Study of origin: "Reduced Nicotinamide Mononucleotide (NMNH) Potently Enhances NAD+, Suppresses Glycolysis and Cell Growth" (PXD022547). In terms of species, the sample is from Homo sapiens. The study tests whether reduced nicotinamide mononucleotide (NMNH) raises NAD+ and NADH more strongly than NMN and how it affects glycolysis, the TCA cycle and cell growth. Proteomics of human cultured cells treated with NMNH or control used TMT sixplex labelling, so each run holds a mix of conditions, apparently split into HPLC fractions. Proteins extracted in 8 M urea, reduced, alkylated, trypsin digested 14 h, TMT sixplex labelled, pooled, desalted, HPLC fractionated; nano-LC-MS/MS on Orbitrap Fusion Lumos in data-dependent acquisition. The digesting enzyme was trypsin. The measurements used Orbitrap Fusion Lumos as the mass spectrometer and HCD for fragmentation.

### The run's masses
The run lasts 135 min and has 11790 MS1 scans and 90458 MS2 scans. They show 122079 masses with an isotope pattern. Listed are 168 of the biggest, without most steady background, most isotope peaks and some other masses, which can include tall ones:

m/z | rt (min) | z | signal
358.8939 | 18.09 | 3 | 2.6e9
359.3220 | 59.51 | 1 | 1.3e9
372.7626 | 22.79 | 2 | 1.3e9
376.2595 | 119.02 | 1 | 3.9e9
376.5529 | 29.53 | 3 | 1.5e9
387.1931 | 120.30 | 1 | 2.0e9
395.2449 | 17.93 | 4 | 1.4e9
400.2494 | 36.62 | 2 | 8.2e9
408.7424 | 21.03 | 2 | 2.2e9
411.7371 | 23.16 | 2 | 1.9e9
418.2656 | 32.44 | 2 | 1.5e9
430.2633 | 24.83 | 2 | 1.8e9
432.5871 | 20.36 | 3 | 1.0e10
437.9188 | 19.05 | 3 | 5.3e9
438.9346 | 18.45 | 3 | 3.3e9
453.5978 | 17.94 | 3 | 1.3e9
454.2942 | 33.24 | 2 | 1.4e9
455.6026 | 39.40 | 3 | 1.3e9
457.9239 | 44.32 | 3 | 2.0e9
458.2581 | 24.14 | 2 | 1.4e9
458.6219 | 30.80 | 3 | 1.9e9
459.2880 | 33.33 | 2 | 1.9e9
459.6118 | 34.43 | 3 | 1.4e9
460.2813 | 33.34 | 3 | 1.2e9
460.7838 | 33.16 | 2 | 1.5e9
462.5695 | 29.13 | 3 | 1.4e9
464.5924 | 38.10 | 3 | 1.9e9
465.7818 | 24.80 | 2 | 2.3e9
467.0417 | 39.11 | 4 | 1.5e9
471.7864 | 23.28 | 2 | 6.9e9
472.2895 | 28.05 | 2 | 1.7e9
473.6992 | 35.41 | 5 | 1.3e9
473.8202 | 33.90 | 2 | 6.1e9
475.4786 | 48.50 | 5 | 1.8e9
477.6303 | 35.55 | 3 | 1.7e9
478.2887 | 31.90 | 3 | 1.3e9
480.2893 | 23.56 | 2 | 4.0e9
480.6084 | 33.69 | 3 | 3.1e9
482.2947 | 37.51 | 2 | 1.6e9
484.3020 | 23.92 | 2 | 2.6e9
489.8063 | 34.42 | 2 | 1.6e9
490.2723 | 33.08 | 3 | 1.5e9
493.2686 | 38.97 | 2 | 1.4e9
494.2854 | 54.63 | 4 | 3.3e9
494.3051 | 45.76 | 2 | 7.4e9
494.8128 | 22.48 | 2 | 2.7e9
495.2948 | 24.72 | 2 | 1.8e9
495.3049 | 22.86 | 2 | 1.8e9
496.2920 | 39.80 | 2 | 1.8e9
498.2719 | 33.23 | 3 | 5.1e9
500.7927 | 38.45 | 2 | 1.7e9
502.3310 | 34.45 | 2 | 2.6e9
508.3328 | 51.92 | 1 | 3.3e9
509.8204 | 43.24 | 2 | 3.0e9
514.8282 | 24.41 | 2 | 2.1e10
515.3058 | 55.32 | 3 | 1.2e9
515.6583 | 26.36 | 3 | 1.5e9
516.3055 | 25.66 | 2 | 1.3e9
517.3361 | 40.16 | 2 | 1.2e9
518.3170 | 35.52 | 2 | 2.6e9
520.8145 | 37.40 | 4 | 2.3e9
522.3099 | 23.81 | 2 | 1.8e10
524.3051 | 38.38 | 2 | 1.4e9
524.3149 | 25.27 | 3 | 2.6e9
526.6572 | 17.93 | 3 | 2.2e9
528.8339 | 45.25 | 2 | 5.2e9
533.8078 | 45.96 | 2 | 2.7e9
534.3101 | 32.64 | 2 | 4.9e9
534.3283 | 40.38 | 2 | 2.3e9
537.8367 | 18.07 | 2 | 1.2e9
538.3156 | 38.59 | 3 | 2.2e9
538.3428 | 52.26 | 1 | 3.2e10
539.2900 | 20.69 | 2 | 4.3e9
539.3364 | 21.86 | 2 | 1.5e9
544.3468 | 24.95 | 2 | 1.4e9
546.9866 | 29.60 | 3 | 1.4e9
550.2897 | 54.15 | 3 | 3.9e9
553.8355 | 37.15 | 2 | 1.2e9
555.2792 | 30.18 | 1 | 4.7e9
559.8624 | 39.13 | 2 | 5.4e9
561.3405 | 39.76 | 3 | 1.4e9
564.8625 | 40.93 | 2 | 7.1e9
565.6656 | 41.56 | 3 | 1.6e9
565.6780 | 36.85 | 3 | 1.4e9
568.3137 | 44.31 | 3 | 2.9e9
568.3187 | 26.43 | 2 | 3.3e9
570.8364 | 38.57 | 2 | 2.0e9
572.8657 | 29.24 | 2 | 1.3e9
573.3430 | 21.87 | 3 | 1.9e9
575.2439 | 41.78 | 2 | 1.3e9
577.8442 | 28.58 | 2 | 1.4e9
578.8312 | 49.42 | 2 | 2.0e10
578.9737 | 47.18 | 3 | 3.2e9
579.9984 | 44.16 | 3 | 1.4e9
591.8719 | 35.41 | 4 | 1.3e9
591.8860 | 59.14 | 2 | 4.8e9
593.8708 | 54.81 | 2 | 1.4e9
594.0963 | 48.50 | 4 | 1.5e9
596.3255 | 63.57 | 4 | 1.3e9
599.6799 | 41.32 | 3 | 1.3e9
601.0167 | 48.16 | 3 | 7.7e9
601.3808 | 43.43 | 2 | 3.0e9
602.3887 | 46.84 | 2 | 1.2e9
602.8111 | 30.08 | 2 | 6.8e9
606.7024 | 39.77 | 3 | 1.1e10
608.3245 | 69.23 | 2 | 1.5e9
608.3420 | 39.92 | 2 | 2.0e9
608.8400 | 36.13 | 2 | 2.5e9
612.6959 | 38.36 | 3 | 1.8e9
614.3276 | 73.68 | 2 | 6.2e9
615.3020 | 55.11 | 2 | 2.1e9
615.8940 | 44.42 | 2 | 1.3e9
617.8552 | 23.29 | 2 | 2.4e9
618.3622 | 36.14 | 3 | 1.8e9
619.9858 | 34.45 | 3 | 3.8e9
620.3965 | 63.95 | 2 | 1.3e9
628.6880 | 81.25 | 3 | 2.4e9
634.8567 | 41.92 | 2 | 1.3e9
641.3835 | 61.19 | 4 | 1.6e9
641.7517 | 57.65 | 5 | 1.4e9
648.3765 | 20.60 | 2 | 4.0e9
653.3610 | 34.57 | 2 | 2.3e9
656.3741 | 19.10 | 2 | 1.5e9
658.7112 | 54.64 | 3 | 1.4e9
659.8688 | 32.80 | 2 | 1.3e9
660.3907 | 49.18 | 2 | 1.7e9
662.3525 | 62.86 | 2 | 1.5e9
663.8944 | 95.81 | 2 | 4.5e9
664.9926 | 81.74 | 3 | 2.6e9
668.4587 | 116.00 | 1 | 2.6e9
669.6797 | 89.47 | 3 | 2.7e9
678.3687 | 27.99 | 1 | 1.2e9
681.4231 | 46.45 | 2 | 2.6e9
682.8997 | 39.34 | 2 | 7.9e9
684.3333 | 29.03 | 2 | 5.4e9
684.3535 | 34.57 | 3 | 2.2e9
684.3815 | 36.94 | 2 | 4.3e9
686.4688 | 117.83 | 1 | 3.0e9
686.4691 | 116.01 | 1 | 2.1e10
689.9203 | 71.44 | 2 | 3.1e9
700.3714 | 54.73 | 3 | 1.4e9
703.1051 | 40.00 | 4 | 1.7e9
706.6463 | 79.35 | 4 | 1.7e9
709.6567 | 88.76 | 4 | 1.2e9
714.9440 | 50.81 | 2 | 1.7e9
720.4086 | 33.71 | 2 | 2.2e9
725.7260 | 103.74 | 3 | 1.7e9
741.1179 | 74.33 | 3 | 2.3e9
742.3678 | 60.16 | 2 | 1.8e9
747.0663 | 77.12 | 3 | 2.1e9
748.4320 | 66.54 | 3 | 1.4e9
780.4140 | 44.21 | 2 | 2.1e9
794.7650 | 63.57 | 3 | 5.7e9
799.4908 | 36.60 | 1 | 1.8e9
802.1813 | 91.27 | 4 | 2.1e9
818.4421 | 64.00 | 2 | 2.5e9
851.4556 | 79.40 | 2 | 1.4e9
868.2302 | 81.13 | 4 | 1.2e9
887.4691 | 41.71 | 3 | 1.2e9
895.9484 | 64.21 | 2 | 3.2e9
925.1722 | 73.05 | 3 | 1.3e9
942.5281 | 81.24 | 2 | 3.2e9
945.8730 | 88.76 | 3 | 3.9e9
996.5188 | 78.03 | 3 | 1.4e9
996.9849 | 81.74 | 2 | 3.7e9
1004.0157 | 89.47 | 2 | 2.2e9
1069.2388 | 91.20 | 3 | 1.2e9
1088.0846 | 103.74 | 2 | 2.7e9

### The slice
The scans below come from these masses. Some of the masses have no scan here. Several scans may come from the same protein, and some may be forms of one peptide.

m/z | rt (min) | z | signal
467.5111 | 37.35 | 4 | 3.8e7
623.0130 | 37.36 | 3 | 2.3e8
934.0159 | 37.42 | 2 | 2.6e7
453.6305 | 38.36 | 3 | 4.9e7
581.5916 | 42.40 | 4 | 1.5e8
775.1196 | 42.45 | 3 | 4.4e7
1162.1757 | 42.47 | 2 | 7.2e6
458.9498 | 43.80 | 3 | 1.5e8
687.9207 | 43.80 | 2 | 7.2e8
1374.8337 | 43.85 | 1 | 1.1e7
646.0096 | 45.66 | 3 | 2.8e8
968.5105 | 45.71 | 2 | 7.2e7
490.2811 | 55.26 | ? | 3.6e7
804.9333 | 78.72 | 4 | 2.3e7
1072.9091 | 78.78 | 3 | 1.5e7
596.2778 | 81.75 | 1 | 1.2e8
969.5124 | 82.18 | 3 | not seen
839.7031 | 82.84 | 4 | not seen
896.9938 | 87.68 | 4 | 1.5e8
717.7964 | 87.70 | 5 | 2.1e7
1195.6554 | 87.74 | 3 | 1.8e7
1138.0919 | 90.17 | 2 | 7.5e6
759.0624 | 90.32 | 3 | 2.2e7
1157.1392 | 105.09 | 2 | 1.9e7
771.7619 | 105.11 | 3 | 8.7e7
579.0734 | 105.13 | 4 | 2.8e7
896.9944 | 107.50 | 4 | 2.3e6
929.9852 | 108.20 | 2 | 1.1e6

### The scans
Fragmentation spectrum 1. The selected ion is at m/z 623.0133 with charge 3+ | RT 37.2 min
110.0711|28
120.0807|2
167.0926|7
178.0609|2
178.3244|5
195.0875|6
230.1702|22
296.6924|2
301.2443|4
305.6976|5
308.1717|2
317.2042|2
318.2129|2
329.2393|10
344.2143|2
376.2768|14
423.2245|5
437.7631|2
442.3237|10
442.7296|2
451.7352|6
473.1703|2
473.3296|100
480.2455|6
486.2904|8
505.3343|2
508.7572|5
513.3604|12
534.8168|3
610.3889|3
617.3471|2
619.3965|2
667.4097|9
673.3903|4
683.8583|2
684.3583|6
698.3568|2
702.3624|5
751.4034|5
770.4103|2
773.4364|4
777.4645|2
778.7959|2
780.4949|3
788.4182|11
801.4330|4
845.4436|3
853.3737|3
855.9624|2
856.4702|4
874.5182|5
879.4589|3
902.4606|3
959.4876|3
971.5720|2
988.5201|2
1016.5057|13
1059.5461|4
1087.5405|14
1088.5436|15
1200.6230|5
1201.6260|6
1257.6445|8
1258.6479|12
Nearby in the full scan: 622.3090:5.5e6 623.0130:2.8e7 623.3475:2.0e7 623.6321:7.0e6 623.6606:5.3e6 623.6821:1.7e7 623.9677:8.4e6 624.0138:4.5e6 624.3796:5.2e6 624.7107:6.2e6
Peak labels: imm(H) 110.0711; GH-CO internal 167.0926; GH internal 195.0875; intact tag 230.1702; a1 301.2443; y3++ 305.6976; LGH internal 308.1717; b1 329.2393; y1 376.2768; b2 442.3237; y2 473.3296; b3 513.3604; y3 610.3889; y4 667.4097; b4 673.3903; b5-H2O 770.4103; y5 780.4949; b5 788.4182; b6 845.4436; b7 902.4606; b8 959.4876; b9 1016.5057; a10 1059.5461; b10 1087.5405; b10 M+1 1088.5436; b11 1200.6230; b11 M+1 1201.6260; b12 1257.6445; b12 M+1 1258.6479
Top candidate: [TMT6plex]-VIAC[Carbamidomethyl]DGGGGALGHPK[TMT6plex]
Confidence in the match: 0.99

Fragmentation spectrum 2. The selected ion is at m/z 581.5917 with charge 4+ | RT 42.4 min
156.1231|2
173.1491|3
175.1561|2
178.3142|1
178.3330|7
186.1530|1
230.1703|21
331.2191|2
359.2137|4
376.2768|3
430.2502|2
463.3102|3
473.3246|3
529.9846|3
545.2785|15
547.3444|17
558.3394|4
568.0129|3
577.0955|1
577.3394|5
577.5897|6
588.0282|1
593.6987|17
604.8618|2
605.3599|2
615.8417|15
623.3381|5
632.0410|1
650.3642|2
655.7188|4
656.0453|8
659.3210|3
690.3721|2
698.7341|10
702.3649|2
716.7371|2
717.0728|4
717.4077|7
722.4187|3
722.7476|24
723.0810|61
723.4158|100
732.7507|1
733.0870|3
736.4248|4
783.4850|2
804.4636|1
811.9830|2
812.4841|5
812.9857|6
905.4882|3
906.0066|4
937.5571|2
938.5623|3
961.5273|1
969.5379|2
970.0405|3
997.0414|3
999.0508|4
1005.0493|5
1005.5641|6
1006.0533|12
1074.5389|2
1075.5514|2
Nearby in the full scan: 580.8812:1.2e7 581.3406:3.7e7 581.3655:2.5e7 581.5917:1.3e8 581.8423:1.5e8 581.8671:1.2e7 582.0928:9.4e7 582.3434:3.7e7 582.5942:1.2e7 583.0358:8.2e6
Peak labels: intact tag 230.1703; a1 331.2191; b1 359.2137; y1 376.2768; b2 430.2502; y2 463.3102; b8+++ 529.9846; b3 545.2785; y5++ 547.3444; prec-H2O++++ 577.0955; prec-NH3++++ 577.3394; prec-NH3++++ M+1 577.5897; y9+++ 593.6987; y6++ 604.8618; y6++ M+1 605.3599; b7++ 615.8417; y3 623.3381; y10+++ 632.0410; y11+++ 655.7188; b4 659.3210; y4 736.4248; y7++ 783.4850
Top candidate: [TMT6plex]-EADNVK[TMT6plex]DK[TMT6plex]LC[Carbamidomethyl]SK[TMT6plex]
Confidence in the match: 0.99

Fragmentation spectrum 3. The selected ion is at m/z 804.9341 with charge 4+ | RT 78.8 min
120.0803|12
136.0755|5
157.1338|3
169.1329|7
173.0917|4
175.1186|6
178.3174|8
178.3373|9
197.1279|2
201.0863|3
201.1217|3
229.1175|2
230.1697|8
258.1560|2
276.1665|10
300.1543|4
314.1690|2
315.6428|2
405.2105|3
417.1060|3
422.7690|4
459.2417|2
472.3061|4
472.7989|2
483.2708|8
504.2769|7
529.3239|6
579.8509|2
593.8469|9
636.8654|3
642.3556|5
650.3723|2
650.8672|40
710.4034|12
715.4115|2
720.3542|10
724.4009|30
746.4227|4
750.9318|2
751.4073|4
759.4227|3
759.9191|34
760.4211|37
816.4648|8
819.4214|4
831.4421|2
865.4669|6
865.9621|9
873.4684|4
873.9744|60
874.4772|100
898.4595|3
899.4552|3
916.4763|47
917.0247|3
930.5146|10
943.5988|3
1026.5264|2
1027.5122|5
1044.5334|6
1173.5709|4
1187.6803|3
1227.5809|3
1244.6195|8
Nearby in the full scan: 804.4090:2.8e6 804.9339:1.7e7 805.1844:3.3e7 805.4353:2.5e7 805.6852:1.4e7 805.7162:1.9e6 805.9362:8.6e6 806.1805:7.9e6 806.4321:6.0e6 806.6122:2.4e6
Peak labels: imm(F) 120.0803; PV-CO internal 169.1329; AE-CO internal 173.0917; y1 175.1186; PV internal 197.1279; AE internal 201.0863; EV-CO internal 201.1217; EV internal 229.1175; intact tag 230.1697; y2-H2O 258.1560; y2 276.1665; AID internal 300.1543; IAE internal 314.1690; y3 405.2105; b3++ 422.7690; b4++ 472.3061; y4 504.2769; b5++ 529.3239; b6++ 593.8469; b7-NH3++ 642.3556; b7++ 650.8672; y6 720.3542; b8++ 724.4009; b9-NH3++ 751.4073; b9++ 759.9191; b9++ M+1 760.4211; b10++ 816.4648; y7 819.4214; b11-NH3++ 865.4669; b11-NH3++ M+1 865.9621; b11++ 873.9744; b11++ M+1 874.4772; y8-H2O 898.4595; y8-NH3 899.4552; y8 916.4763; b12++ 930.5146; b4 943.5988; y9-H2O 1026.5264; y9-NH3 1027.5122; y9 1044.5334; y10 1173.5709; y11-NH3 1227.5809; y11 1244.6195
Top candidate: [TMT6plex]-QK[TMT6plex]EVNENFAIDLIAEQPVSEVETR
Confidence in the match: 0.99

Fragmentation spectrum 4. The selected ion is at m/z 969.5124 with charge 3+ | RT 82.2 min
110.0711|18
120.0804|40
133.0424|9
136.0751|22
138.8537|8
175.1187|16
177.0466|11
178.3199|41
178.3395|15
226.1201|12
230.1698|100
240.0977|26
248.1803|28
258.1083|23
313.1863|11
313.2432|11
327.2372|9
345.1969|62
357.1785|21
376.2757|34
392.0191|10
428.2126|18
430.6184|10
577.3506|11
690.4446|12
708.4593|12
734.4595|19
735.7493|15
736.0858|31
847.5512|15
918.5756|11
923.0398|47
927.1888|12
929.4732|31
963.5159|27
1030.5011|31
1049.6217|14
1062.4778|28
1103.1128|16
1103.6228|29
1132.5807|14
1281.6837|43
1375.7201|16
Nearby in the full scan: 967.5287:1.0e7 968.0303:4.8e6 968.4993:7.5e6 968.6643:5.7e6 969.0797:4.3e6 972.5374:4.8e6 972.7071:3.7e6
Peak labels: intact tag 230.1698; b1 345.1969; DLQ internal 357.1785; y1 376.2757; y5 734.4595; y6 847.5512; y15++ 923.0398; b15++ 929.4732; prec-H2O+++ 963.5159; b17++ 1030.5011; b8 1062.4778; y22++ 1281.6837
Top candidate: [TMT6plex]-N[Deamidated]GESSELDLQGIRIDSDISGTLK[TMT6plex]
Confidence in the match: 0.65

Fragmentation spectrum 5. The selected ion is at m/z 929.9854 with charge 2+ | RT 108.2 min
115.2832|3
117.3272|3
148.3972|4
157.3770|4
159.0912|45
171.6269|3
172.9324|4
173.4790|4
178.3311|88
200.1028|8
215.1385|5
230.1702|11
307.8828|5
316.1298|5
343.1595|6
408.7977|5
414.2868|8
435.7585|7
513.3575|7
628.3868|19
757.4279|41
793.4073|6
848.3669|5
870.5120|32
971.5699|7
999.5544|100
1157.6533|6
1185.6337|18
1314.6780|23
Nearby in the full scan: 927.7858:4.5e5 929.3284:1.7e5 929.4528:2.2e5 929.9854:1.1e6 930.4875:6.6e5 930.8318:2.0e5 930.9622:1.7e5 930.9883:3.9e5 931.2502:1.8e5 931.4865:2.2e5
Peak labels: imm(W) 159.0912; AQ internal 200.1028; intact tag 230.1702; EW internal 316.1298; y3-H2O 343.1595; b2 414.2868; b3 513.3575; b4 628.3868; b5 757.4279; b6 870.5120; b7 999.5544; b8 1185.6337; b9 1314.6780
Top candidate: [TMT6plex]-ALVDELEWEIAQVD
Confidence in the match: 0.99

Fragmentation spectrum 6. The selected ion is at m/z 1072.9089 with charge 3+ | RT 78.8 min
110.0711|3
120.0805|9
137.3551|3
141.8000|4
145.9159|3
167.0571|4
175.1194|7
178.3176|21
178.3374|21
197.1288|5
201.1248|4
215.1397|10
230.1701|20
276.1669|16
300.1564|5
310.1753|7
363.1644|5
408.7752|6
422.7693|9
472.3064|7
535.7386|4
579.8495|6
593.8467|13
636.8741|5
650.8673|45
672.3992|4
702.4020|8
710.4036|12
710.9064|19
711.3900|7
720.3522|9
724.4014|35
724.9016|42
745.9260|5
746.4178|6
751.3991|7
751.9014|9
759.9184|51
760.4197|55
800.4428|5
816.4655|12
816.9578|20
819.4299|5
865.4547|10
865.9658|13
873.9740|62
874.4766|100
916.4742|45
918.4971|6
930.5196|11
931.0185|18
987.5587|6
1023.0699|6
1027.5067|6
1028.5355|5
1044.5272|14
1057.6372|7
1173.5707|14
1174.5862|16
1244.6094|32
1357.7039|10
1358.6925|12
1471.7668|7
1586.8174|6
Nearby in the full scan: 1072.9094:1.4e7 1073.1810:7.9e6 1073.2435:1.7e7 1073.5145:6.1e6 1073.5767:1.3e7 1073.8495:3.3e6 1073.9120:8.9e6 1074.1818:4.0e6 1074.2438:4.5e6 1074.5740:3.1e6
Same neutral mass as scan 3, in a different charge state and at about the same time. Recurring here: that scan's y1, y2, y6, y7, y8, y9, y10 and y11.
Peak labels: imm(F) 120.0805; y1 175.1194; PV internal 197.1288; intact tag 230.1701; y2 276.1669; AID internal 300.1564; b3++ 422.7693; b4++ 472.3064; b6++ 593.8467; b7++ 650.8673; y6 720.3522; b8++ 724.4014; b8++ M+1 724.9016; b9-NH3++ 751.3991; b9-NH3++ M+1 751.9014; b9++ 759.9184; b9++ M+1 760.4197; b10++ 816.4655; y7 819.4299; b11-NH3++ 865.4547; b11++ 873.9740; b11++ M+1 874.4766; y8 916.4742; b12++ 930.5196; b12++ M+1 931.0185; y9-NH3 1027.5067; y9 1044.5272; b5 1057.6372; y10 1173.5707; y11 1244.6094; y12 1357.7039
Top candidate: [TMT6plex]-QK[TMT6plex]EVNENFAIDLIAEQPVSEVETR
Confidence in the match: 0.99

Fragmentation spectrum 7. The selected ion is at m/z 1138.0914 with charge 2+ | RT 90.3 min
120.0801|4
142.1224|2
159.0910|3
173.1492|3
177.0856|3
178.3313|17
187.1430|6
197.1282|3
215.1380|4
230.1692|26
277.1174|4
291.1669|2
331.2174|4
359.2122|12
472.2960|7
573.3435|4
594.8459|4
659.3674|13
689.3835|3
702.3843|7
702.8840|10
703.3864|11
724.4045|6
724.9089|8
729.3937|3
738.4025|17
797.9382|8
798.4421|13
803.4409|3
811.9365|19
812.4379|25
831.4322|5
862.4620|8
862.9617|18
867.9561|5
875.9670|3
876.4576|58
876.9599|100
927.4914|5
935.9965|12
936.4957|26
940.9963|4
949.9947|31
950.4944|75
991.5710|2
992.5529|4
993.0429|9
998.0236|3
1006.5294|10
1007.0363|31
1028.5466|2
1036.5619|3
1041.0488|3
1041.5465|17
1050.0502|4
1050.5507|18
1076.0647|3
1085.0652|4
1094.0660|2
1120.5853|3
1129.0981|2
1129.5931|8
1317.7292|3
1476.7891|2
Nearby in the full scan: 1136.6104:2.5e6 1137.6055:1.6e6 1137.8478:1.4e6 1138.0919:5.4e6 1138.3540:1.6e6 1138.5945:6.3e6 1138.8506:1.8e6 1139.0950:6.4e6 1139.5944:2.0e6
Peak labels: imm(F) 120.0801; y2 177.0856; intact tag 230.1692; a1 331.2174; b1 359.2122; b2 472.2960; b3 573.3435; b4 702.3843; b8++ 702.8840; EK[TMT6plex]ES internal 703.3864; b9-H2O++ 729.3937; b9++ 738.4025; b10++ 811.9365; b10++ M+1 812.4379; b5 831.4322; b11++ 876.4576; b11++ M+1 876.9599; b12++ 949.9947; b13-NH3++ 998.0236; b13++ 1006.5294; b14-H2O++ 1041.0488; b14++ 1050.0502; b7 1317.7292
Top candidate: [TMT6plex]-ELTEEK[TMT6plex]ESAFEFLSSA
Confidence in the match: 0.99

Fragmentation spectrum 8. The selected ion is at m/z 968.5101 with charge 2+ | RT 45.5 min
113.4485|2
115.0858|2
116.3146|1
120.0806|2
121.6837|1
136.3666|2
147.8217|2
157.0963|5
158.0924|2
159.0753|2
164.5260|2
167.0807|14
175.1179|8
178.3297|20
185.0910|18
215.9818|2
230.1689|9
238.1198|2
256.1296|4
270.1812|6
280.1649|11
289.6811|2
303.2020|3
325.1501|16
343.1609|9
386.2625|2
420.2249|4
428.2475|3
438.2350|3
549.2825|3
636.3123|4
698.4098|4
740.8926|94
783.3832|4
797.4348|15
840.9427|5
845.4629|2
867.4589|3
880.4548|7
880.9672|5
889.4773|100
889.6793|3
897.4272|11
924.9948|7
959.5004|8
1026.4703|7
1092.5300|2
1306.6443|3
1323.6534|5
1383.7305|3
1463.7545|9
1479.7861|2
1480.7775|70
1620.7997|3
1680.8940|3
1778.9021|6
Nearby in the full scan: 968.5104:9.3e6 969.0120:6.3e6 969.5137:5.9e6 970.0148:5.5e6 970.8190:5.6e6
Peak labels: imm(F) 120.0806; PS-CO internal 157.0963; y1-NH3 158.0924; b2 159.0753; PS-H2O internal 167.0807; y1 175.1179; PS internal 185.0910; intact tag 230.1689; b3-H2O 238.1198; b3 256.1296; b4-H2O 325.1501; b4 343.1609; b5-H2O 438.2350; y4 549.2825; y5 636.3123; y10++ 740.8926; y6 783.3832; y11++ 797.4348; y12++ 840.9427; y13-NH3++ 880.9672; y13++ 889.4773; y7 897.4272; y14++ 924.9948; prec-H2O++ 959.5004; y8 1026.4703; y9 1383.7305; y10-NH3 1463.7545; y10 1480.7775; y12 1680.8940
Top candidate: SAPSIPK[TMT6plex]ENFSC[Carbamidomethyl]LTR
Confidence in the match: 0.99

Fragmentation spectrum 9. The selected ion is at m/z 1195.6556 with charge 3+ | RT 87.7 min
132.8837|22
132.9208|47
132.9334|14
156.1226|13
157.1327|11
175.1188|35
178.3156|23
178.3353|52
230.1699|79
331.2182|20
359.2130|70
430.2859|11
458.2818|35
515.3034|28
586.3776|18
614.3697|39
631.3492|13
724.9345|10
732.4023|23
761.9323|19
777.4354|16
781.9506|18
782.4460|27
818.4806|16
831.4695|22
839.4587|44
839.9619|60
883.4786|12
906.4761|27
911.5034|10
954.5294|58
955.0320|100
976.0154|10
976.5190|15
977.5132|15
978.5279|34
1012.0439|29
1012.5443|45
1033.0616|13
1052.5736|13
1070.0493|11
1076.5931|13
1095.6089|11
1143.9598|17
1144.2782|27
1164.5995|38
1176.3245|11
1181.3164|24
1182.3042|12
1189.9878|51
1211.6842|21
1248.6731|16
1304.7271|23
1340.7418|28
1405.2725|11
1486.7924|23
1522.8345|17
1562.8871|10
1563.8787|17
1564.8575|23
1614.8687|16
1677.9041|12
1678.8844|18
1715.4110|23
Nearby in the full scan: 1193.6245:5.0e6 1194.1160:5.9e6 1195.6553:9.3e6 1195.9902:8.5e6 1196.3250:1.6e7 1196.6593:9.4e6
Peak labels: y1 175.1188; intact tag 230.1699; a1 331.2182; b1 359.2130; a2 430.2859; b2 458.2818; b3 515.3034; a4 586.3776; b4 614.3697; y5 631.3492; y6 732.4023; b5 777.4354; b10++ 781.9506; b10++ M+1 782.4460; y7 831.4695; b11++ 839.4587; b11++ M+1 839.9619; b6 906.4761; y14++ 954.5294; y14++ M+1 955.0320; b13++ 976.0154; b13++ M+1 976.5190; b7 977.5132; y8 978.5279; y15++ 1012.0439; y15++ M+1 1012.5443; y10 1164.5995; prec-NH3+++ 1189.9878; y18++ 1304.7271; b10 1562.8871; b10 M+1 1563.8787; b11 1677.9041
Top candidate: [TMT6plex]-EVGVYEALK[TMT6plex]DDSWLK[TMT6plex]GEFVTTVQQR
Confidence in the match: 0.99

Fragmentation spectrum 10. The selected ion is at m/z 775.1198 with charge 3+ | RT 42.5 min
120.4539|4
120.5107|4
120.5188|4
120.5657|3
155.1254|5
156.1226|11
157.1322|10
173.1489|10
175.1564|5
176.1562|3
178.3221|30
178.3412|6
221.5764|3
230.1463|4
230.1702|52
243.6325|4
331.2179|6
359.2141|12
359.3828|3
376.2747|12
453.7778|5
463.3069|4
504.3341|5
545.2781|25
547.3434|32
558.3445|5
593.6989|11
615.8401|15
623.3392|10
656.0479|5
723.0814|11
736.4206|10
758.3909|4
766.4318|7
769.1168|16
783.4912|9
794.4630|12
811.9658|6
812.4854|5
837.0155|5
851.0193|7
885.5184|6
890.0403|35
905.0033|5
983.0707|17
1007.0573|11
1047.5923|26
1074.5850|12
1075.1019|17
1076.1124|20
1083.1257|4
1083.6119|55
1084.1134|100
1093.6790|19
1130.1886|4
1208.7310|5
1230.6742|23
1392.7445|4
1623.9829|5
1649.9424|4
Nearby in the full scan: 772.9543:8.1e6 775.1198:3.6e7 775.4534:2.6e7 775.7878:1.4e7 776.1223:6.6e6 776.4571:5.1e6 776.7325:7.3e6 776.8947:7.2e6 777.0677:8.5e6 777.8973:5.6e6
The same neutral mass as scan 2, in a different charge state and at about the same time. Recurring here: that scan's b7++, y1, y2, y3, y4, y5++, y7++ and y9+++.
Peak labels: intact tag 230.1702; a1 331.2179; b1 359.2141; y1 376.2747; y2 463.3069; b3 545.2781; y5++ 547.3434; y9+++ 593.6989; b7++ 615.8401; y3 623.3392; y4 736.4206; b5 758.3909; prec-H2O+++ 769.1168; y7++ 783.4912; b8++ 794.4630; b9++ 851.0193; y9++ 890.0403; y11++ 983.0707; y5 1093.6790; b7 1230.6742
Top candidate: [TMT6plex]-EADNVK[TMT6plex]DK[TMT6plex]LC[Carbamidomethyl]SK[TMT6plex]
Confidence in the match: 0.99

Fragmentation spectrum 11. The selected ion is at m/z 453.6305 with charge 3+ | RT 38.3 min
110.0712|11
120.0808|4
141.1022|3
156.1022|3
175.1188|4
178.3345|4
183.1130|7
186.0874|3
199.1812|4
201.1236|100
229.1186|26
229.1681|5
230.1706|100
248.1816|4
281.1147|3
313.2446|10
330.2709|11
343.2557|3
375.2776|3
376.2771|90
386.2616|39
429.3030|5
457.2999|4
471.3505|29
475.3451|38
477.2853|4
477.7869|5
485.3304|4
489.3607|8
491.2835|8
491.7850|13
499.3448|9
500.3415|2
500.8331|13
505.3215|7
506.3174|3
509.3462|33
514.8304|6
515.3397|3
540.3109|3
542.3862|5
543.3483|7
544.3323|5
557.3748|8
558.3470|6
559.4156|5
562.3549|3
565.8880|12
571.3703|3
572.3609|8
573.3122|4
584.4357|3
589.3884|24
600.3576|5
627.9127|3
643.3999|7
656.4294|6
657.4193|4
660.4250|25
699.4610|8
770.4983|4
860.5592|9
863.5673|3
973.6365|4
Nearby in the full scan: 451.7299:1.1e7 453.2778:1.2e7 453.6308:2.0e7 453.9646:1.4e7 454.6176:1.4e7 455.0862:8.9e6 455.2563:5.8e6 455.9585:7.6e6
Peak labels: AN internal 186.0874; a2 201.1236; b2 229.1186; intact tag 230.1706; y1 376.2771; K[TMT6plex]A internal 429.3030; LK[TMT6plex] internal 471.3505; y2 475.3451; y5-NH3++ 500.8331; y5++ 509.3462; LK[TMT6plex]A internal 542.3862; K[TMT6plex]AN internal 543.3483; y6-NH3++ 557.3748; y6++ 565.8880; y3-NH3 572.3609; LLK[TMT6plex] internal 584.4357; y3 589.3884; y4-NH3 643.3999; LK[TMT6plex]AN internal 656.4294; y4 660.4250; b4 699.4610; b5 770.4983
Top candidate: DLLK[TMT6plex]ANVK[TMT6plex]
Confidence in the match: 0.99

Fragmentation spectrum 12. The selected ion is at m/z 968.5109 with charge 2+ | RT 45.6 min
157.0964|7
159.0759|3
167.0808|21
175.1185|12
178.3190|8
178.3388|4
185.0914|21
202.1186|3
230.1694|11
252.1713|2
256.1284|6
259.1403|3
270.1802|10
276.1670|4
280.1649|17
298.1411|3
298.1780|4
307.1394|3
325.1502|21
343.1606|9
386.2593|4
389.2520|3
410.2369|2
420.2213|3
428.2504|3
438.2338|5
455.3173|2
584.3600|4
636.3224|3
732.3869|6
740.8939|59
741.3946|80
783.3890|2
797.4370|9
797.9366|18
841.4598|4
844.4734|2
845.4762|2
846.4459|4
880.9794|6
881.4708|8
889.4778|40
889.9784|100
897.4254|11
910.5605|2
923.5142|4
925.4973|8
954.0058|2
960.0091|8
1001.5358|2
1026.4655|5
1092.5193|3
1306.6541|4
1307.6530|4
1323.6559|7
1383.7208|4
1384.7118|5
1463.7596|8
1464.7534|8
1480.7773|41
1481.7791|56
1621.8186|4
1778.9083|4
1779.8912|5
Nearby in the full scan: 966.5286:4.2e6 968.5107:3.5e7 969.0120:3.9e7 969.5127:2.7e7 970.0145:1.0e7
The same precursor as scan 8 and at about the same time. Recurring here: that scan's y6, y7, y8, y9, y10, y10++, y11++ and y13++.
Peak labels: b2 159.0759; y1 175.1185; intact tag 230.1694; b3 256.1284; y2-NH3 259.1403; y2 276.1670; PSI-H2O internal 280.1649; PSI internal 298.1780; b4-H2O 325.1502; b4 343.1606; y3 389.2520; b5-H2O 438.2338; PK[TMT6plex]E internal 584.3600; y5 636.3224; y10-NH3++ 732.3869; y10++ 740.8939; y10++ M+1 741.3946; y6 783.3890; y11++ 797.4370; PK[TMT6plex]ENF internal 845.4762; y13-NH3++ 880.9794; b14++ 881.4708; y13++ 889.4778; y7 897.4254; b7 910.5605; prec-NH3++ 960.0091; y8 1026.4655; y9 1383.7208; y10-NH3 1463.7596; y10-NH3 M+1 1464.7534; y10 1480.7773; y10 M+1 1481.7791
Top candidate: SAPSIPK[TMT6plex]ENFSC[Carbamidomethyl]LTR
Confidence in the match: 0.99

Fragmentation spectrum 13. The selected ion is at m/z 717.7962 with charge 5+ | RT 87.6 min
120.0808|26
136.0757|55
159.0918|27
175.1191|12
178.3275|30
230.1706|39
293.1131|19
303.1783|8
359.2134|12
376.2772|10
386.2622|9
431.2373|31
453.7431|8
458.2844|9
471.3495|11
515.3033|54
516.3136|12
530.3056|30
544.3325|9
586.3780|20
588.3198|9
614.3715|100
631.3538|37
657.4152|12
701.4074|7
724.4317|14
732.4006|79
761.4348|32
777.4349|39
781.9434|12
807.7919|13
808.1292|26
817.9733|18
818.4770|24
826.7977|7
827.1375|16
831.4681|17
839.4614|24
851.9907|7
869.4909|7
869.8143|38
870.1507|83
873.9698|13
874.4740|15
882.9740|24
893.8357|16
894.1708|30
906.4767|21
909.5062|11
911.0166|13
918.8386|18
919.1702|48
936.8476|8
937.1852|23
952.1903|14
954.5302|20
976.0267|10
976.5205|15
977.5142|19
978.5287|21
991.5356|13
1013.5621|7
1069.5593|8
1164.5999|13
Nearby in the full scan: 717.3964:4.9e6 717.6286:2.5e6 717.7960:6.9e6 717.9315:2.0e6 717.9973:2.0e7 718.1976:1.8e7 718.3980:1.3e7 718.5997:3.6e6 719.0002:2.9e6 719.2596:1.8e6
Same neutral mass as scan 9, in a different charge state and at about the same time. Recurring here: scan 9's b11++, y1, y5, y6, y7, y8, y10 and y14++.
Peak labels: imm(F) 120.0808; imm(Y) 136.0757; imm(W) 159.0918; y1 175.1191; intact tag 230.1706; YE internal 293.1131; y2 303.1783; b1 359.2134; y3 431.2373; b2 458.2844; LK[TMT6plex] internal 471.3495; b3 515.3033; y4 530.3056; K[TMT6plex]GE internal 544.3325; a4 586.3780; K[TMT6plex]DD internal 588.3198; b4 614.3715; y5 631.3538; ALK[TMT6plex]D internal 657.4152; LK[TMT6plex]DD internal 701.4074; b9++ 724.4317; y6 732.4006; y11++ 761.4348; b5 777.4349; b10++ 781.9434; b15+++ 807.7919; b15+++ M+1 808.1292; y12++ 817.9733; y12++ M+1 818.4770; b16+++ 826.7977; b16+++ M+1 827.1375; y7 831.4681; b11++ 839.4614; b17+++ 869.8143; y18+++ 870.1507; b12-H2O++ 873.9698; b12-H2O++ M+1 874.4740; b12++ 882.9740; y19+++ 893.8357; y19+++ M+1 894.1708; b6 906.4767; y13++ 911.0166; b18+++ 918.8386; b18+++ M+1 919.1702; y20+++ 936.8476; y20+++ M+1 937.1852; y14++ 954.5302; b7 977.5142; y8 978.5287; y16++ 1069.5593; y10 1164.5999
Top candidate: [TMT6plex]-EVGVYEALK[TMT6plex]DDSWLK[TMT6plex]GEFVTTVQQR
Confidence in the match: 0.99

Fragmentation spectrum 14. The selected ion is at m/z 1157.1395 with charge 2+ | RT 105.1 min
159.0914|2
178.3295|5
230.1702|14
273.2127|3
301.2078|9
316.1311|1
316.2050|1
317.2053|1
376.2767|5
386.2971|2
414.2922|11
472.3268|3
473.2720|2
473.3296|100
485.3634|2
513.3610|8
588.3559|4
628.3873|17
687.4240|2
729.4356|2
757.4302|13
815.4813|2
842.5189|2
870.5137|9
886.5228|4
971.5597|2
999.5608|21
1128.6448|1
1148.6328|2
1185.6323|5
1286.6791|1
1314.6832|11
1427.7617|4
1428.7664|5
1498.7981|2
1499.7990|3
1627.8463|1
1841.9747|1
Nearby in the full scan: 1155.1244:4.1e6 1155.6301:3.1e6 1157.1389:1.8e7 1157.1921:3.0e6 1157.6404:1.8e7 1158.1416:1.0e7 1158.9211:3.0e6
Relative to scan 5, this peptide measures about 454.31 Da heavier. Recurring here: that scan's b2, b3, b4, b5, b6, b7, b8 and b9.
Peak labels: imm(W) 159.0914; intact tag 230.1702; a1 273.2127; b1 301.2078; EW internal 316.1311; y1 376.2767; a2 386.2971; b2 414.2922; y2 473.3296; a3 485.3634; b3 513.3610; y3 588.3559; b4 628.3873; y4 687.4240; a5 729.4356; b5 757.4302; y5 815.4813; a6 842.5189; b6 870.5137; y6 886.5228; a7 971.5597; b7 999.5608; y8 1128.6448; prec-NH3++ 1148.6328; b8 1185.6323; a9 1286.6791; b9 1314.6832; b10 1427.7617; b10 M+1 1428.7664; b11 1498.7981; b11 M+1 1499.7990
Top candidate: [TMT6plex]-ALVDELEWEIAQVDPK[TMT6plex]
Confidence in the match: 0.99

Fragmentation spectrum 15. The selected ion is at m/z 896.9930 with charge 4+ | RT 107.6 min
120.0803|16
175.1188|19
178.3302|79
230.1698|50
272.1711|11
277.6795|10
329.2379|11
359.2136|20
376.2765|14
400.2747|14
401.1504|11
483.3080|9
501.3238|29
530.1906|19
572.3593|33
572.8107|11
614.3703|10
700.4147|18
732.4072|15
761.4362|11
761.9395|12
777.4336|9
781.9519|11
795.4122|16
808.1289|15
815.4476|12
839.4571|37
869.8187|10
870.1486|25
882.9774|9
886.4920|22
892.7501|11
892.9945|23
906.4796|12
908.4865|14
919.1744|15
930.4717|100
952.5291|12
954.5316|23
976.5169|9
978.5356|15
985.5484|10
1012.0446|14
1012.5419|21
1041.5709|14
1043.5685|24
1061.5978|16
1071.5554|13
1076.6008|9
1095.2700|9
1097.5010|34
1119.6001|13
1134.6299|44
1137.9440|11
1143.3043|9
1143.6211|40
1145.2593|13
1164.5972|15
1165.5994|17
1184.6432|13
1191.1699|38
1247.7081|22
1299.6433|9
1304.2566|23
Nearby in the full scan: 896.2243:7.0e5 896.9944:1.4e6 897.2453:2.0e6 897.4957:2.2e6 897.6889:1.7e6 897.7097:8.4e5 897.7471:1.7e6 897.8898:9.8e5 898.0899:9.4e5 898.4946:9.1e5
Same neutral mass as scan 13, in a different charge state, but 20 min later. Recurring here: scan 13's b17+++, y1, y6, y8, y10, y11++, y14++ and y18+++.
Peak labels: imm(F) 120.0803; y1 175.1188; intact tag 230.1698; b1 359.2136; b4 614.3703; y6 732.4072; y11++ 761.4362; y11++ M+1 761.9395; b5 777.4336; b10++ 781.9519; b11++ 839.4571; b17+++ 869.8187; y18+++ 870.1486; b12++ 882.9774; prec-NH3++++ 892.7501; prec-NH3++++ M+1 892.9945; b6 906.4796; y14++ 954.5316; y8 978.5356; b20+++ 985.5484; y15++ 1012.0446; y15++ M+1 1012.5419; y10 1164.5972; y10 M+1 1165.5994
Top candidate: [TMT6plex]-EVGVYEALK[TMT6plex]DDSWLK[TMT6plex]GEFVTTVQQR
Confidence in the match: 0.99
Looks chimeric with: [TMT6plex]-VATAQDDITGDGTTSNVLIIGELLK[TMT6plex]QADLYISEGLHPR, 5+, precursor 897.29. Ions: y2 272.1711; b2 400.2747; b3 501.3238; b4 572.3593; b5 700.4147; y7 795.4122; b6 815.4476; b7 930.4717; y9 1071.5554; y10 1184.6432

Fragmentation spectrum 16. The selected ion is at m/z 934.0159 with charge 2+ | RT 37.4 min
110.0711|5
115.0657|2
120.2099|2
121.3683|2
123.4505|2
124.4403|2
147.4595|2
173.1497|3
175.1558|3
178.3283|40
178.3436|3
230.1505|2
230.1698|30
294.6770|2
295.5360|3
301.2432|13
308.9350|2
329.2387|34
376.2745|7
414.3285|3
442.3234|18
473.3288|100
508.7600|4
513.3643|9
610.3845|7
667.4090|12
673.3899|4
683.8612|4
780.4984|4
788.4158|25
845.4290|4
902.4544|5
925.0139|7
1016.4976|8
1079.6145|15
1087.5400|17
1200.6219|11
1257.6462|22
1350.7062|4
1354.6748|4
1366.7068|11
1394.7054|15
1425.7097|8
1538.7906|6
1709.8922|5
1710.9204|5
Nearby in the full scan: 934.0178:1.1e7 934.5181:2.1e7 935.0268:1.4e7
Same neutral mass as scan 1, at another charge and at about the same time. Shared peaks include scan 1's b10, b11, b12, y1, y2, y3, y4 and y5.
Peak labels: imm(H) 110.0711; intact tag 230.1698; a1 301.2432; b1 329.2387; y1 376.2745; a2 414.3285; b2 442.3234; y2 473.3288; b3 513.3643; y3 610.3845; y4 667.4090; b4 673.3899; y5 780.4984; b5 788.4158; b7 902.4544; prec-H2O++ 925.0139; b9 1016.4976; y10 1079.6145; b10 1087.5400; b11 1200.6219; b12 1257.6462; y12 1354.6748; a13 1366.7068; b13 1394.7054; y13 1425.7097; y14 1538.7906
Top candidate: [TMT6plex]-VIAC[Carbamidomethyl]DGGGGALGHPK[TMT6plex]
Confidence in the match: 0.99

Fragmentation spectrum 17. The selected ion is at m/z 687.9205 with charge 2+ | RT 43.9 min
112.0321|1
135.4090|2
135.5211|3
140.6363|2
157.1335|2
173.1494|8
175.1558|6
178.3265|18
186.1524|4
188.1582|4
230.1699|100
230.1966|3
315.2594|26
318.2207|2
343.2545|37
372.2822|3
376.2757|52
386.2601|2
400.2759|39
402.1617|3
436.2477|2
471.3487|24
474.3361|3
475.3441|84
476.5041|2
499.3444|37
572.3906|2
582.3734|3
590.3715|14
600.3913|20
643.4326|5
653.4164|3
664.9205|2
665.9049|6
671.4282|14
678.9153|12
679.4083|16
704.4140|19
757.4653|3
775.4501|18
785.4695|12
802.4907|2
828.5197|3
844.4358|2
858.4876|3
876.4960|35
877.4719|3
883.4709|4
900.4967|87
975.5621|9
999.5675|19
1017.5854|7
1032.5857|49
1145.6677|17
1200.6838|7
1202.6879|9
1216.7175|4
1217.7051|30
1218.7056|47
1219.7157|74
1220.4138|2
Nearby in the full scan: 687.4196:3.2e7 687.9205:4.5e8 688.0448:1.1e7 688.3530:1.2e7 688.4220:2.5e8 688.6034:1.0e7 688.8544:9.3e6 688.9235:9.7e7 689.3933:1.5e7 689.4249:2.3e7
Peak labels: intact tag 230.1699; a1 315.2594; b1 343.2545; a2 372.2822; y1 376.2757; b2 400.2759; TAND internal 402.1617; a3 471.3487; y2 475.3441; b3 499.3444; y3 590.3715; b4 600.3913; a5 643.4326; b5-H2O 653.4164; b5 671.4282; prec-H2O++ 678.9153; prec-NH3++ 679.4083; y4 704.4140; y5 775.4501; b6 785.4695; y6-H2O 858.4876; y6 876.4960; b7-NH3 883.4709; b7 900.4967; y7 975.5621; b8 999.5675; y8 1032.5857
Top candidate: [TMT6plex]-LGVTANDVK[TMT6plex]
Confidence in the match: 0.99

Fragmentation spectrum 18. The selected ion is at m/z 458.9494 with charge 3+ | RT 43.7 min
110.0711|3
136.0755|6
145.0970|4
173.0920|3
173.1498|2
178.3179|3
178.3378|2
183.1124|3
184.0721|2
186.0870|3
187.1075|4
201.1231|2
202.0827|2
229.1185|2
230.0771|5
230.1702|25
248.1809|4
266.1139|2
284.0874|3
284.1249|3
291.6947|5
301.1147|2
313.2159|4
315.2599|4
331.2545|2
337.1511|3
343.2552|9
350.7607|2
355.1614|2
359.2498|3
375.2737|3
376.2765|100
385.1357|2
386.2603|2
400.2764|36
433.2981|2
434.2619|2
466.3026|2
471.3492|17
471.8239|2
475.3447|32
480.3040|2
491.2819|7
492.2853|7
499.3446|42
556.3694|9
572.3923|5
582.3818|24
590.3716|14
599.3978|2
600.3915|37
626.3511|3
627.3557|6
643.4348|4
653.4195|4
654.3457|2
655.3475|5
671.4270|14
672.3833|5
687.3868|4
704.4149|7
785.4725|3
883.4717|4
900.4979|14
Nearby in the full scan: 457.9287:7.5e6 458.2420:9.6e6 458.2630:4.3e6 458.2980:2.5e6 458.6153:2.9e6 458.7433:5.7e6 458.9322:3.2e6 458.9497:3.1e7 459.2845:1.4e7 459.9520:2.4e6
The same neutral mass as scan 17, at another charge and at about the same time. Recurring here: scan 17's b4, b5, b6, b7, y1, y2, y3 and y4.
Peak labels: TA-CO internal 145.0970; TA internal 173.0920; VT-H2O internal 183.1124; AN internal 186.0870; VT internal 201.1231; ND-CO internal 202.0827; ND internal 230.0771; intact tag 230.1702; AND internal 301.1147; a1 315.2599; b1 343.2552; y1-NH3 359.2498; y1 376.2765; b2 400.2764; a3 471.3492; y2 475.3447; b3 499.3446; b4-H2O 582.3818; y3 590.3716; b4 600.3915; a5 643.4348; b5-H2O 653.4195; b5 671.4270; y4-NH3 687.3868; y4 704.4149; b6 785.4725; b7-NH3 883.4717; b7 900.4979
Top candidate: [TMT6plex]-LGVTANDVK[TMT6plex]
Confidence in the match: 0.99

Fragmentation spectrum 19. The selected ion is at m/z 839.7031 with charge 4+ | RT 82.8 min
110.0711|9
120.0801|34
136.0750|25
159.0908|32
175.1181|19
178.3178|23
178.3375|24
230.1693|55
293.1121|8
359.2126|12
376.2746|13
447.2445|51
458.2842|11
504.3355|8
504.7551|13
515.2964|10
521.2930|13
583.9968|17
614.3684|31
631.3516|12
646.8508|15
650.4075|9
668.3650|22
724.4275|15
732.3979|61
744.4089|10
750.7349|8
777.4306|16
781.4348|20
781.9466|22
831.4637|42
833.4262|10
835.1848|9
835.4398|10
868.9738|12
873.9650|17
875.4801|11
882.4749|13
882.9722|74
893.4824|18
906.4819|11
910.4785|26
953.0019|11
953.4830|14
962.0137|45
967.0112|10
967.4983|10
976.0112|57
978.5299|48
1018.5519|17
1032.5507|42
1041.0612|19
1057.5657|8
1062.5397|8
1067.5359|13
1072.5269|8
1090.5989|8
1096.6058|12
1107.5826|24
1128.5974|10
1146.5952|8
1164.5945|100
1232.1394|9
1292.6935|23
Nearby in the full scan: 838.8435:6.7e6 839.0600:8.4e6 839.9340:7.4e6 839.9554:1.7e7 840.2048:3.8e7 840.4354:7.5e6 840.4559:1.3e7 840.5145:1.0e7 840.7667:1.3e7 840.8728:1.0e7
Compared with scan 15, this peptide measures about 229.16 Da lighter. The peaks in common include scan 15's y1, y6, y8 and y10.
Peak labels: imm(F) 120.0801; imm(Y) 136.0750; imm(W) 159.0908; y1 175.1181; intact tag 230.1693; y5 631.3516; y6 732.3979; y7 831.4637; prec-H2O++++ 835.1848; prec-NH3++++ 835.4398; b19+++ 875.4801; y8 978.5299; b23+++ 1018.5519; b15++ 1096.6058; y9 1107.5826; y10-H2O 1146.5952; y10 1164.5945
Top candidate: EVGVYEALK[TMT6plex]DDSWLK[TMT6plex]GEFVTTVQQR
Confidence in the match: 0.90

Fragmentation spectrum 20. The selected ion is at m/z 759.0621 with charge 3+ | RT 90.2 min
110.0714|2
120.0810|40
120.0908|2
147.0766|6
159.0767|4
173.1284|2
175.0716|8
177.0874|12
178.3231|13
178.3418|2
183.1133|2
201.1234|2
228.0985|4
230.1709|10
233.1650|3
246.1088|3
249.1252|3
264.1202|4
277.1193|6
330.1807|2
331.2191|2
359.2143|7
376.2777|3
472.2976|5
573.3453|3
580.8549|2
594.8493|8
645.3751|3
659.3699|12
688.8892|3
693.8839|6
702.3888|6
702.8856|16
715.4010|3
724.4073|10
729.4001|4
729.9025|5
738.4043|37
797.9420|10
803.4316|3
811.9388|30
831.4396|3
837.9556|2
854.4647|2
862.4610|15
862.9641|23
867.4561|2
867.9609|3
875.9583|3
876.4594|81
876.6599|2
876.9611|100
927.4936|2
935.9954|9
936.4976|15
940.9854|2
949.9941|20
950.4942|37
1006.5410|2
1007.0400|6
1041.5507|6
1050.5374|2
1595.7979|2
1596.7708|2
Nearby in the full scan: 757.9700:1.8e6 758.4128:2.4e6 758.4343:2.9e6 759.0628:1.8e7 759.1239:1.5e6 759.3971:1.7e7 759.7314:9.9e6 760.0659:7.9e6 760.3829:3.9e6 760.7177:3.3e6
Same neutral mass as scan 7, at another charge and at about the same time. Shared peaks include scan 7's b4, b8++, b9++, b10++, b11++, b12++, b13++ and y2.
Peak labels: imm(F) 120.0810; SS-CO internal 147.0766; y2-H2O 159.0767; LS-CO internal 173.1284; SS internal 175.0716; y2 177.0874; LS-H2O internal 183.1133; LS internal 201.1234; intact tag 230.1709; y3-H2O 246.1088; FE-CO internal 249.1252; y3 264.1202; FE internal 277.1193; a1 331.2191; b1 359.2143; b2 472.2976; b3 573.3453; b6++ 594.8493; K[TMT6plex]ESA internal 645.3751; b7++ 659.3699; b8-H2O++ 693.8839; b4 702.3888; b8++ 702.8856; b9-H2O++ 729.4001; b9-H2O++ M+1 729.9025; b9++ 738.4043; b10-NH3++ 803.4316; b10++ 811.9388; b11-H2O++ 867.4561; b11-H2O++ M+1 867.9609; b11++ 876.4594; b11++ M+1 876.9611; b12-H2O++ 940.9854; b12++ 949.9941; b12++ M+1 950.4942; b13++ 1006.5410
Top candidate: [TMT6plex]-ELTEEK[TMT6plex]ESAFEFLSSA
Confidence in the match: 0.99

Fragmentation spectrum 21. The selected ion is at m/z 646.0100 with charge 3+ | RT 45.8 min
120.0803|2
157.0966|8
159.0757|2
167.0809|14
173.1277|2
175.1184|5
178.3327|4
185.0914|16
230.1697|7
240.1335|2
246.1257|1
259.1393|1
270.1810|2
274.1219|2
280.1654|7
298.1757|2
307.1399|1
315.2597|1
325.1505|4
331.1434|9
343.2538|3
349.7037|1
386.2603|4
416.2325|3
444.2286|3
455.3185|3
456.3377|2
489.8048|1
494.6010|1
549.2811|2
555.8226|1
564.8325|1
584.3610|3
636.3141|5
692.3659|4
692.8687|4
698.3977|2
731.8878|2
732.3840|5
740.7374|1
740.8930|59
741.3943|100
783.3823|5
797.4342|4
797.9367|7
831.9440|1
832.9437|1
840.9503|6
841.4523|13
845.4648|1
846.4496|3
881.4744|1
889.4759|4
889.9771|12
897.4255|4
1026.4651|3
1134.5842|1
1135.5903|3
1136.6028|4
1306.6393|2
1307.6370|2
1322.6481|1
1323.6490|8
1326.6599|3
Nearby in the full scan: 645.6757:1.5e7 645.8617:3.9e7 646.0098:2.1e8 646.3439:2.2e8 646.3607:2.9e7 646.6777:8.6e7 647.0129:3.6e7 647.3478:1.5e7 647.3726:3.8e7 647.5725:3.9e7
The same neutral mass as scan 12, at another charge and at about the same time. Recurring here: scan 12's y1, y5, y6, y7, y8, y10++, y11++ and y13++.
Peak labels: imm(F) 120.0803; b2 159.0757; y1 175.1184; intact tag 230.1697; y2-NH3 259.1393; PSI-H2O internal 280.1654; PSI internal 298.1757; b4-H2O 325.1505; y4 549.2811; PK[TMT6plex]E internal 584.3610; y5 636.3141; y9++ 692.3659; y9++ M+1 692.8687; y10-H2O++ 731.8878; y10-NH3++ 732.3840; y10++ 740.8930; y10++ M+1 741.3943; y6 783.3823; y11++ 797.4342; y11++ M+1 797.9367; y12-H2O++ 831.9440; y12++ 840.9503; y13++ 889.4759; y7 897.4255; y8 1026.4651
Top candidate: SAPSIPK[TMT6plex]ENFSC[Carbamidomethyl]LTR
Confidence in the match: 0.99

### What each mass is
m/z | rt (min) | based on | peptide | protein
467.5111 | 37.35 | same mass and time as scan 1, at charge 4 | [TMT6plex]-VIAC[Carbamidomethyl]DGGGGALGHPK[TMT6plex] | NDUFS6
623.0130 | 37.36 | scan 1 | [TMT6plex]-VIAC[Carbamidomethyl]DGGGGALGHPK[TMT6plex] | NDUFS6
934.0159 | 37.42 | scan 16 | [TMT6plex]-VIAC[Carbamidomethyl]DGGGGALGHPK[TMT6plex] | NDUFS6
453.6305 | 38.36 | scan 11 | DLLK[TMT6plex]ANVK[TMT6plex] | MDH1
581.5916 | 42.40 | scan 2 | [TMT6plex]-EADNVK[TMT6plex]DK[TMT6plex]LC[Carbamidomethyl]SK[TMT6plex] | CNPY2
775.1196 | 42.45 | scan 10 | [TMT6plex]-EADNVK[TMT6plex]DK[TMT6plex]LC[Carbamidomethyl]SK[TMT6plex] | CNPY2
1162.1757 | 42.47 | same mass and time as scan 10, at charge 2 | [TMT6plex]-EADNVK[TMT6plex]DK[TMT6plex]LC[Carbamidomethyl]SK[TMT6plex] | CNPY2
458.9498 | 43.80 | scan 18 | [TMT6plex]-LGVTANDVK[TMT6plex] | MDH1
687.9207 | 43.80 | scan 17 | [TMT6plex]-LGVTANDVK[TMT6plex] | MDH1
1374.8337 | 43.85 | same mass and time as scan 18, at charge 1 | [TMT6plex]-LGVTANDVK[TMT6plex] | MDH1
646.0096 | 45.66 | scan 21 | SAPSIPK[TMT6plex]ENFSC[Carbamidomethyl]LTR | MDH1
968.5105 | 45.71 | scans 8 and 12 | SAPSIPK[TMT6plex]ENFSC[Carbamidomethyl]LTR | MDH1
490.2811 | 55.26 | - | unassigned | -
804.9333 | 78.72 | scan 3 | [TMT6plex]-QK[TMT6plex]EVNENFAIDLIAEQPVSEVETR | NDUFS6
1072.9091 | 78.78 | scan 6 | [TMT6plex]-QK[TMT6plex]EVNENFAIDLIAEQPVSEVETR | NDUFS6
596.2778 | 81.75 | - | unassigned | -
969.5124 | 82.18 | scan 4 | [TMT6plex]-N[Deamidated]GESSELDLQGIRIDSDISGTLK[TMT6plex] (uncertain) | CNPY2, if the peptide is right
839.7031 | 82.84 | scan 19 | EVGVYEALK[TMT6plex]DDSWLK[TMT6plex]GEFVTTVQQR | MDH1
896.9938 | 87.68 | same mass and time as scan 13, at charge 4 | [TMT6plex]-EVGVYEALK[TMT6plex]DDSWLK[TMT6plex]GEFVTTVQQR | MDH1
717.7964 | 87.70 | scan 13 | [TMT6plex]-EVGVYEALK[TMT6plex]DDSWLK[TMT6plex]GEFVTTVQQR | MDH1
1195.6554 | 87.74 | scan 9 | [TMT6plex]-EVGVYEALK[TMT6plex]DDSWLK[TMT6plex]GEFVTTVQQR | MDH1
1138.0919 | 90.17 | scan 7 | [TMT6plex]-ELTEEK[TMT6plex]ESAFEFLSSA | MDH1
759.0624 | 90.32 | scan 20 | [TMT6plex]-ELTEEK[TMT6plex]ESAFEFLSSA | MDH1
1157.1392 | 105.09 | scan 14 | [TMT6plex]-ALVDELEWEIAQVDPK[TMT6plex] | CNPY2
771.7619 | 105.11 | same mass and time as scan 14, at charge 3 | [TMT6plex]-ALVDELEWEIAQVDPK[TMT6plex] | CNPY2
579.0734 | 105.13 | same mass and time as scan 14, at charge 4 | [TMT6plex]-ALVDELEWEIAQVDPK[TMT6plex] | CNPY2
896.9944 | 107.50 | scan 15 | [TMT6plex]-EVGVYEALK[TMT6plex]DDSWLK[TMT6plex]GEFVTTVQQR | MDH1
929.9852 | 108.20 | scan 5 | [TMT6plex]-ALVDELEWEIAQVD | CNPY2

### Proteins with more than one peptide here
- Scans 1, 3, 6 and 16: 2 peptides of NADH dehydrogenase [ubiquinone] iron-sulfur protein 6, mitochondrial (NDUFS6, O75380). These scans cover residues 60-98 of its 124 residues.
- Scans 2, 5, 10 and 14: 3 peptides of Protein canopy homolog 2 (CNPY2, Q9Y2B0). These scans cover residues 33-48 and 155-166 of its 182 residues. Scan 4 may belong here too.
- Scans 7, 8, 9, 11, 12, 13, 15, 17, 18, 19, 20 and 21: 5 peptides of Malate dehydrogenase, cytoplasmic (MDH1, P40925). These scans cover residues 100-107, 143-157, 171-179, 206-230 and 319-334 of its 334 residues.